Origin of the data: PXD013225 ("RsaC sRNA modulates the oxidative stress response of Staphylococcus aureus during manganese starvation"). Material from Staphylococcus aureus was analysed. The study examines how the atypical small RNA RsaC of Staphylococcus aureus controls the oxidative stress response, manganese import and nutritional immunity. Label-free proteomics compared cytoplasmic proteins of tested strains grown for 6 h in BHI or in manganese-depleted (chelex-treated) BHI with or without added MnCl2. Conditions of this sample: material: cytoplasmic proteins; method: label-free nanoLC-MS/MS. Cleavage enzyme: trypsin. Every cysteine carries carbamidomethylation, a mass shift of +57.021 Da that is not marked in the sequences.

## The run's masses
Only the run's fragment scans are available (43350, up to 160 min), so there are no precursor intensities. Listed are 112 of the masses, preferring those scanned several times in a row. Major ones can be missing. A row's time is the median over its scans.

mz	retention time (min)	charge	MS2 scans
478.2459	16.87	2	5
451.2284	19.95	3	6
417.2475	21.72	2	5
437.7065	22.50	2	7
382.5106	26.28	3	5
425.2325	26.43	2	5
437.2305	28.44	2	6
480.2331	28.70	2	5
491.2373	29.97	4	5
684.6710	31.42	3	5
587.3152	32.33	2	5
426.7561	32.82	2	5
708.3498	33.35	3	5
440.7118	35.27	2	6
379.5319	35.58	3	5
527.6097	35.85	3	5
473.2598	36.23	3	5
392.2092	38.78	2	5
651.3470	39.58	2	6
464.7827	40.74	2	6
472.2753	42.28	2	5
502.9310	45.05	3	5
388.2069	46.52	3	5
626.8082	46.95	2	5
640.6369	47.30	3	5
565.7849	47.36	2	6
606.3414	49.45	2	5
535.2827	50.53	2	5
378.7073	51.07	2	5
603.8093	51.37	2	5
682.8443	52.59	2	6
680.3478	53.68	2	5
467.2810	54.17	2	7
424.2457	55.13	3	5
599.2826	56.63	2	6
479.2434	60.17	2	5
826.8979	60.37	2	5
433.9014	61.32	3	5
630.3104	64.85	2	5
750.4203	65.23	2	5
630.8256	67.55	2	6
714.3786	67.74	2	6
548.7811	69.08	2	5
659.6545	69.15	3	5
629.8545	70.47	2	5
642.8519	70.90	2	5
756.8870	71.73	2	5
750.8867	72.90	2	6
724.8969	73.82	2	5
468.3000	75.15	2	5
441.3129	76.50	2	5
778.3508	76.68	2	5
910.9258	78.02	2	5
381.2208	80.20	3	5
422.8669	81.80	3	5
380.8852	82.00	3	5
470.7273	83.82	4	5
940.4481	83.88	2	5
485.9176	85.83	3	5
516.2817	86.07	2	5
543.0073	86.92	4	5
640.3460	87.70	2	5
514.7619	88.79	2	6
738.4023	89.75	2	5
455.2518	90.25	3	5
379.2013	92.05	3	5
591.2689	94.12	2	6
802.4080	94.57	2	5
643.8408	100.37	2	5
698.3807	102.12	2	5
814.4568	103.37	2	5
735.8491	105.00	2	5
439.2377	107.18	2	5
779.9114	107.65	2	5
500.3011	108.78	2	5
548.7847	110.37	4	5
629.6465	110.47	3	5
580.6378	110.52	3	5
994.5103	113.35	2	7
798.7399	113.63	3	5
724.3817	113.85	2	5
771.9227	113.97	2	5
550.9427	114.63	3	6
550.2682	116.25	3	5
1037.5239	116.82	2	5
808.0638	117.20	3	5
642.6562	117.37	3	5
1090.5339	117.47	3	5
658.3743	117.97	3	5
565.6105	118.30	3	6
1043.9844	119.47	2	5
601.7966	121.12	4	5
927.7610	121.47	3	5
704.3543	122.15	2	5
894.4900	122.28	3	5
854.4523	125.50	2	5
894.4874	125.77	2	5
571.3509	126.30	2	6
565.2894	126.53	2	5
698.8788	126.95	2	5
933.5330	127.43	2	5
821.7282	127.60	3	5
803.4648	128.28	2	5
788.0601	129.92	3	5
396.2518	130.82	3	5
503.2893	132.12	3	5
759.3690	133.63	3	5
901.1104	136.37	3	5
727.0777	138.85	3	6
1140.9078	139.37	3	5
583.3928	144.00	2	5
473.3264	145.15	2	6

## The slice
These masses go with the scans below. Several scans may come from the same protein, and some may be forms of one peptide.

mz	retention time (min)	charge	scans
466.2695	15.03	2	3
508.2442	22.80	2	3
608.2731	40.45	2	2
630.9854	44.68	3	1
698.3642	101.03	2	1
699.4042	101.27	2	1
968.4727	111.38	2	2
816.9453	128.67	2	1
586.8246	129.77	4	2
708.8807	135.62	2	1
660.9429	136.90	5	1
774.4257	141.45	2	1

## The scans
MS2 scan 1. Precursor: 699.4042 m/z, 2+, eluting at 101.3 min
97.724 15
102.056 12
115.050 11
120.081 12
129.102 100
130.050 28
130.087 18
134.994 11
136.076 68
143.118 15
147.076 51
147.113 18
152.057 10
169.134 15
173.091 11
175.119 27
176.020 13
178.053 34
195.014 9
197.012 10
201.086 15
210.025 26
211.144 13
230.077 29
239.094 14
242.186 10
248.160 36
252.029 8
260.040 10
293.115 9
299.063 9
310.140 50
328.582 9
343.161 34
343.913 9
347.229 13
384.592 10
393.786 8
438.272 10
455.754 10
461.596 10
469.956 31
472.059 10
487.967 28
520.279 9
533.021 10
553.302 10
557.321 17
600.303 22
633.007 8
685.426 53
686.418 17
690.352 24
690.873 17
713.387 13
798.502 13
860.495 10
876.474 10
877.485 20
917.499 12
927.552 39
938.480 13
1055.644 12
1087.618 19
Peak identities: 147.113 is y1 +K, 248.160 is y2 +T, 347.229 is y3 +V, 685.426 is y6 +PQL, 798.502 is y7 +I, 927.552 is y8 +E, 1055.644 is y9 +K, 230.077 is b2 +ND, 343.161 is b3 +L, 600.303 is b5 +KE, 713.387 is b6 +I, 129.102 is y1-18, 130.087 is y1-17, 438.272 is internal PQLV, 102.056 is immonium E
Shortlist: {"NDLKEIPQLVTK": 0.99}

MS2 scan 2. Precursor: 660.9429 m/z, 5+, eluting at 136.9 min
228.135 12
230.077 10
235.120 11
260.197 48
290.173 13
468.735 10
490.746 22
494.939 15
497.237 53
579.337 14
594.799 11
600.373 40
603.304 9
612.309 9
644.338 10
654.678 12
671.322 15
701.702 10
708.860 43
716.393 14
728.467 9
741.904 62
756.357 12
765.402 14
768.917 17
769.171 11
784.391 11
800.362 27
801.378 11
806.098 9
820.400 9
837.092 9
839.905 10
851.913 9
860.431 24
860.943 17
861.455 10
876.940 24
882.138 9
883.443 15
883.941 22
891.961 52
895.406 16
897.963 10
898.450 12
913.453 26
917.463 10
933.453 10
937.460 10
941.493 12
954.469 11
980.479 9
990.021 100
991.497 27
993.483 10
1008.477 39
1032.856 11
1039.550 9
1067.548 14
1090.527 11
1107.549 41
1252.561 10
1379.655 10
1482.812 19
Peak identities: nothing assigned
Shortlist: no confident match

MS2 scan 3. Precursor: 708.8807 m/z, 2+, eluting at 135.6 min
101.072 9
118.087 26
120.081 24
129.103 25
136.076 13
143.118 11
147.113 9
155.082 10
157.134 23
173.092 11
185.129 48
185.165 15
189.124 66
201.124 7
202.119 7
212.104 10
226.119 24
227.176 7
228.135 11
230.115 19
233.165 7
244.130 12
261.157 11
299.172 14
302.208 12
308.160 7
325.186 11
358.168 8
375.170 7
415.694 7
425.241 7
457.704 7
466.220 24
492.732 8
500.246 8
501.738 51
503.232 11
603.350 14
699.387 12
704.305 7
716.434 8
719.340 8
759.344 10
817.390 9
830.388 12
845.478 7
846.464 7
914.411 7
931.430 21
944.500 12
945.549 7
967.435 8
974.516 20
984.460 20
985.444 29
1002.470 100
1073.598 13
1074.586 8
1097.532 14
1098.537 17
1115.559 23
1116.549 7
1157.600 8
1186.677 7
Peak identities: 118.087 is y1 +V, 189.124 is y2 +A, 302.208 is y3 +I, 173.092 is b2 +AT, 244.130 is b3 +A, 375.170 is b4 +M, 503.232 is b5 +Q, 704.305 is b7 +NS, 817.390 is b8 +L, 931.430 is b9 +N, 1002.470 is b10 +A, 1115.559 is b11 +I, 155.082 is b2-18, 226.119 is b3-18, 914.411 is b9-17, 984.460 is b10-18, 985.444 is b10-17, 1098.537 is b11-17, 157.134 is internal AI-28, 185.129 is internal AI, 201.124 is internal SL, 227.176 is internal II, 228.135 is internal LN, 299.172 is internal LNA, 101.072 is immonium Q
Shortlist: {"ATAMQNSLNAIIAV": 0.99}

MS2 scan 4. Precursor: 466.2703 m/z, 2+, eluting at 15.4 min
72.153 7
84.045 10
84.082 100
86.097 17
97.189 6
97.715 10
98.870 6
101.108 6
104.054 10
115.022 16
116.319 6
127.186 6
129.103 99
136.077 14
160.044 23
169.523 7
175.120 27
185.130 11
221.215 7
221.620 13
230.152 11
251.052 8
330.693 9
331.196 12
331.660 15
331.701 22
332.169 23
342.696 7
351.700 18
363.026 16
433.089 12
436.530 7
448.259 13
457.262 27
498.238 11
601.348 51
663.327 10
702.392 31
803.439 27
Peak identities: 175.120 is y1 +R, 601.348 is y5, 702.392 is y6 +T, 351.700 is y6(2+), 803.439 is y7 +T, 230.152 is b2 +KT, 331.196 is b3 +T, 342.696 is y6-18(2+), 101.108 is a1, 457.262 is parent-18(2+), 84.082 is immonium K-17
Shortlist: {"KTTPSNKR": 0.99}

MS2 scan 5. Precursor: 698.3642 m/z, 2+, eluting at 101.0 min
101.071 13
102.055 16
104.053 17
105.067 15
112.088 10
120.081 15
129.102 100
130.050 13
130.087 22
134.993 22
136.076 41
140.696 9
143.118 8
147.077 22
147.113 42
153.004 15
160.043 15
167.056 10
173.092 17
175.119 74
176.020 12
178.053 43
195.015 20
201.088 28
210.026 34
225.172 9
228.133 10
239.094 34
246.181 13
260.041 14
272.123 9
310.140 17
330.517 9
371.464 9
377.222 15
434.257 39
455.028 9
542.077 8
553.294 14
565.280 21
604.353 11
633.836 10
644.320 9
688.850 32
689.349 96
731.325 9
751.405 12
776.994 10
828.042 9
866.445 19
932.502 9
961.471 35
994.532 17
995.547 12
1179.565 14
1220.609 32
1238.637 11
Peak identities: nothing assigned
Shortlist: unassigned

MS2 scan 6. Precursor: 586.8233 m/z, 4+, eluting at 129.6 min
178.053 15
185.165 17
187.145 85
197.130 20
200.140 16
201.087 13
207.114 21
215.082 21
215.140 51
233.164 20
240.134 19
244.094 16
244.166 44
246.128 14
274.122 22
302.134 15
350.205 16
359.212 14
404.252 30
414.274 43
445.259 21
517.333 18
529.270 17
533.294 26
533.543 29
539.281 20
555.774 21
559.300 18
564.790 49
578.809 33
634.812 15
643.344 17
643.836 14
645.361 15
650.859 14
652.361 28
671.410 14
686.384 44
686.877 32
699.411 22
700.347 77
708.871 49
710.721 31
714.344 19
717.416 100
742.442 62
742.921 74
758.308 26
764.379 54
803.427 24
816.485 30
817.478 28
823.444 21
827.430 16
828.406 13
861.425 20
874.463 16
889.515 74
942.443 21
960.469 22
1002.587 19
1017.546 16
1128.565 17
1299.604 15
Peak identities: 414.274 is y4, 671.410 is y6 +EK, 742.442 is y7 +A, 889.515 is y8 +F, 445.259 is y8(2+), 1002.587 is y9 +L, 652.361 is y12(2+) +TEA, 710.721 is y20(3+), 533.294 is y20(4+), 215.140 is b2 +LT, 200.140 is y2-18, 197.130 is b2-18, 187.145 is a2, 302.134 is internal TEA, 533.543 is y20(4+) 13C
Shortlist: {"LTPGSKESQLTEALFAEKPVAK": 0.90}

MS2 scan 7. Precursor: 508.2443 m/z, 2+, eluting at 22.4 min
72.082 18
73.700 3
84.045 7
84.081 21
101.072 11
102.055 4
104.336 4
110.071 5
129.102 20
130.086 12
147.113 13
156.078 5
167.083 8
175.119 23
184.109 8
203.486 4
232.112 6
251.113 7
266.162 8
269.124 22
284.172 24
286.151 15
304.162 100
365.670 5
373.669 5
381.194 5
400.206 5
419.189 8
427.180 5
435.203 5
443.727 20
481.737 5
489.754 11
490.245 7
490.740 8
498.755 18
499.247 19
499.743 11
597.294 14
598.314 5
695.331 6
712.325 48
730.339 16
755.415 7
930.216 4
Peak identities: 175.119 is y1 +R, 304.162 is y2 +E, 419.189 is y3 +D, 730.339 is y6 +PVD, 365.670 is y6(2+), 443.727 is y7(2+) +R, 286.151 is b2 +ER, 597.294 is b5 +PVD, 712.325 is b6 +D, 269.124 is b2-17, 102.055 is a1, 427.180 is internal PVDD, 72.082 is immonium V, 84.045 is immonium E-18
Shortlist: {"ERPVDDER": 0.99}

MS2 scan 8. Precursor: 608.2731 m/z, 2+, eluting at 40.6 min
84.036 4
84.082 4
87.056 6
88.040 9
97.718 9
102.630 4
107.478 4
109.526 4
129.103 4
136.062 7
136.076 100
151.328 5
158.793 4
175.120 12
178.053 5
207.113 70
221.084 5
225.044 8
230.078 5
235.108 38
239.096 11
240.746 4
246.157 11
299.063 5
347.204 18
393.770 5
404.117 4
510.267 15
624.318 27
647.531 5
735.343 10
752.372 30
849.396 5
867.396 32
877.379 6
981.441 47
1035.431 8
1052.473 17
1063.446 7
Peak identities: 175.120 is y1 +R, 246.157 is y2 +A, 347.204 is y3 +T, 510.267 is y4 +Y, 624.318 is y5 +N, 752.372 is y6 +Q, 867.396 is y7 +D, 981.441 is y8 +N, 1052.473 is y9 +A, 235.108 is b2 +YA, 735.343 is y6-17, 207.113 is a2, 230.078 is internal ND, 87.056 is immonium N, 88.040 is immonium D, 136.076 is immonium Y
Shortlist: {"YANDQNYTAR": 0.99}

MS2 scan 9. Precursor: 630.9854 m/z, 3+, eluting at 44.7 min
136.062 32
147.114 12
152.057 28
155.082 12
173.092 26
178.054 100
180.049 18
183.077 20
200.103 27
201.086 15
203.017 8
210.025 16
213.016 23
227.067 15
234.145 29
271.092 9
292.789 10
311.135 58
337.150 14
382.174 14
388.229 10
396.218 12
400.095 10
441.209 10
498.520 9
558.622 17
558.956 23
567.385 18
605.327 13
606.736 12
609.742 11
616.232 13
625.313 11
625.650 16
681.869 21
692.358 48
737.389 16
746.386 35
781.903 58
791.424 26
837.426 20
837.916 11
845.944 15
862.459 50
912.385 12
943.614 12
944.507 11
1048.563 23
Peak identities: 147.114 is y1 +K, 234.145 is y2 +S, 605.327 is y5 +NKE, 692.358 is y6 +S, 791.424 is y7 +V, 396.218 is y7(2+), 862.459 is y8 +A, 1048.563 is y10 +SV, 681.869 is y13(2+) +ADK, 746.386 is y14(2+) +E, 781.903 is y15(2+) +A, 845.944 is y16(2+) +Q, 201.086 is b2 +EA, 944.507 is y9-17, 737.389 is y14-18(2+), 837.426 is y16-17(2+), 183.077 is b2-18, 311.135 is b3-18, 382.174 is b4-18, 173.092 is a2, 625.313 is parent-17(3+), 200.103 is internal AQ, 625.650 is parent-17(3+) 13C
Shortlist: {"EAQAEADKSVAVSNKESK": 0.99}

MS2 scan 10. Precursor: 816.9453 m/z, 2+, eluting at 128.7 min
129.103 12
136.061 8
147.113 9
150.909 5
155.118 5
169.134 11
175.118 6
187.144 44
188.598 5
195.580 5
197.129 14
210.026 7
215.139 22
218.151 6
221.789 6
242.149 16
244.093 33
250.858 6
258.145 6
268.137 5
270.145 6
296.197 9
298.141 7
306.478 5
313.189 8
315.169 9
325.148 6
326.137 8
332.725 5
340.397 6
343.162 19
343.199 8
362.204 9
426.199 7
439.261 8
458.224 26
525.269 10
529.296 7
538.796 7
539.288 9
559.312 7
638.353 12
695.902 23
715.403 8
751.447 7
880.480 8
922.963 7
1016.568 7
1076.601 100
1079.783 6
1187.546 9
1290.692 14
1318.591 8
Peak identities: 147.113 is y1 +K, 362.204 is y3 +NT, 525.269 is y4 +Y, 638.353 is y5 +L, 880.480 is y7 +EI, 1076.601 is y9 +PV, 1290.692 is y11 +DV, 215.139 is b2 +TI, 343.199 is b3 +Q, 458.224 is b4 +D, 129.103 is y1-18, 197.129 is b2-18, 539.288 is b5-18, 187.144 is a2, 242.149 is internal IQ, 244.093 is internal QD, 296.197 is internal VPV, 343.162 is internal QDV, 715.403 is internal PVEILY
Shortlist: {"TIQDVPVEILYNTK": 0.99}

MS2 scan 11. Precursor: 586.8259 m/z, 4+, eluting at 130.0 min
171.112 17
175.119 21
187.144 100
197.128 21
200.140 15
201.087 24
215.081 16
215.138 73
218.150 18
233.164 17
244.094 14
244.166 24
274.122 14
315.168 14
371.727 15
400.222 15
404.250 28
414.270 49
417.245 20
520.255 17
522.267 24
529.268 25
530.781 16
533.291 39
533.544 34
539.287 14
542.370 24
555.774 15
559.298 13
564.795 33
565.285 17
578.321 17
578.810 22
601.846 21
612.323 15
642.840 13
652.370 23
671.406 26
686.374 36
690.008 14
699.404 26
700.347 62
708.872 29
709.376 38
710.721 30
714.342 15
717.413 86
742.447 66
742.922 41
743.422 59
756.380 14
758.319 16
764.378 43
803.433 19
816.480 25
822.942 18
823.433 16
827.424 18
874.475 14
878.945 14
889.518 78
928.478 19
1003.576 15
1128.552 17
The same precursor as scan 6 and at about the same time. The peaks in common include that scan's b2, y4, y6, y7, y8, y12(2+), y20(3+) and y20(4+).
Peak identities: 218.150 is y2 +AK, 414.270 is y4 +PV, 542.370 is y5 +K, 671.406 is y6 +E, 742.447 is y7 +A, 371.727 is y7(2+), 889.518 is y8 +F, 601.846 is y11(2+) +EAL, 652.370 is y12(2+) +T, 710.721 is y20(3+), 533.291 is y20(4+), 215.138 is b2 +LT, 928.478 is b9, 200.140 is y2-18, 197.128 is b2-18, 187.144 is a2, 533.544 is y20(4+) 13C
Shortlist: {"LTPGSKESQLTEALFAEKPVAK": 0.90}

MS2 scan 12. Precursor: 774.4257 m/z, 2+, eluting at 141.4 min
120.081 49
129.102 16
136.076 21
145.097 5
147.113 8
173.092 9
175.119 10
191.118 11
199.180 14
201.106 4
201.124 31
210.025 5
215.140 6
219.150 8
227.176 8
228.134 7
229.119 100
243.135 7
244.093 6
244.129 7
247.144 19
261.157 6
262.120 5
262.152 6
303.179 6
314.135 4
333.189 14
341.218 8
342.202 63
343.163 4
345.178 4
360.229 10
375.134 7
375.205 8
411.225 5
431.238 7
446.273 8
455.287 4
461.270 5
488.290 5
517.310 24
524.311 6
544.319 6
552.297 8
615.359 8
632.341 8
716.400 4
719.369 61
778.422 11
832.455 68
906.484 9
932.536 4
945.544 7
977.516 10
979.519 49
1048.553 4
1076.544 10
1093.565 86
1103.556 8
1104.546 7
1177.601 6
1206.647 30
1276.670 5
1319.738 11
Peak identities: 175.119 is y1 +R, 262.152 is y2 +S, 333.189 is y3 +A, 446.273 is y4 +I, 517.310 is y5 +A, 632.341 is y6 +D, 719.369 is y7 +S, 832.455 is y8 +I, 979.519 is y9 +F, 1093.565 is y10 +N, 1206.647 is y11 +L, 1319.738 is y12 +L, 229.119 is b2 +VE, 342.202 is b3 +L, 455.287 is b4 +L, 716.400 is b6 +NF, 1076.544 is y10-17, 201.124 is a2, 199.180 is internal LL-28, 215.140 is internal EL-28, 227.176 is internal LL, 228.134 is internal LN, 243.135 is internal EL, 262.120 is internal NF, 341.218 is internal LLN, 375.205 is internal LNF, 488.290 is internal LLNF, 120.081 is immonium F
Shortlist: {"VELLNFISDAIASR": 0.99}

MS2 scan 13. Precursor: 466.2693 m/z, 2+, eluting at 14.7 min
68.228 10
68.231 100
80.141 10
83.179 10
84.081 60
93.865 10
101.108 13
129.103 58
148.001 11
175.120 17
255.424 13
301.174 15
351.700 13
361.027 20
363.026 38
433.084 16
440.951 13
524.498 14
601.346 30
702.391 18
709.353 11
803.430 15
Same precursor as scan 4. The peaks in common include that scan's y1, y5, y6, y6(2+) and y7.
Peak identities: 175.120 is y1 +R, 601.346 is y5, 301.174 is y5(2+), 702.391 is y6 +T, 351.700 is y6(2+), 803.430 is y7 +T, 101.108 is a1, 84.081 is immonium K-17
Shortlist: {"KTTPSNKR": 0.99}

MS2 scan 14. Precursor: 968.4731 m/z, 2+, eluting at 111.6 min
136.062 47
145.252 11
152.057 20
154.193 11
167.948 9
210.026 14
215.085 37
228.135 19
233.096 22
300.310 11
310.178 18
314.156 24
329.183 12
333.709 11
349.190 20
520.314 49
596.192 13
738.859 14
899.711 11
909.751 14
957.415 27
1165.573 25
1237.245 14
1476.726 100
Peak identities: 310.178 is y2 +YK, 520.314 is y4 +PL, 1165.573 is y10, 1476.726 is y13 +PDV, 738.859 is y13(2+), 233.096 is b2 +MT, 215.085 is b2-18, 314.156 is b3-18, 228.135 is internal VQ, 329.183 is internal TVQ
Shortlist: {"MTVQPDVSQSDIDPLYK": 0.90}

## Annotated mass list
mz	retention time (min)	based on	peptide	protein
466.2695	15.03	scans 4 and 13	KTTPSNKR	Maebl (A0AAU8X150)
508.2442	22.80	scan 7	ERPVDDER	rot
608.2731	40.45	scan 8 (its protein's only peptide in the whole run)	YANDQNYTAR	Uncharacterized hydrolase in edin-B 3'region (Q8GAX4) (or a close relative) (rests on one peptide)
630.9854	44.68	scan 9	EAQAEADKSVAVSNKESK	Maebl (A0AAU8X150)
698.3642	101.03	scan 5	no label	-
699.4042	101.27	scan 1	NDLKEIPQLVTK	Maebl (A0AAU8X150)
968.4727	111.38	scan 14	MTVQPDVSQSDIDPLYK	YbbR-like family protein (A0AAJ5CU80)
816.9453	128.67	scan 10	TIQDVPVEILYNTK	YbbR-like family protein (A0AAJ5CU80)
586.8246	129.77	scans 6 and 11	LTPGSKESQLTEALFAEKPVAK	Maebl (A0AAU8X150)
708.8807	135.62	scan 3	ATAMQNSLNAIIAV	rot
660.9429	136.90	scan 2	no label	-
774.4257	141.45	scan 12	VELLNFISDAIASR	rot

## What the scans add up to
- Scans 1, 4, 6, 9, 11 and 13: 4 peptides of Maebl (CNH36_09280, A0AAU8X150). These scans cover residues 132-149, 333-366 and 420-427 of its 505 residues.
- Scans 3, 7 and 12: 3 peptides of HTH-type transcriptional regulator rot (rot, Q99TA4). These scans cover residues 117-124 and 139-166 of its 166 residues.
- Scans 10 and 14: 2 peptides of YbbR-like family protein (SAMEA1531725_02843, A0AAJ5CU80). These scans cover residues 43-56 and 135-151 of its 310 residues.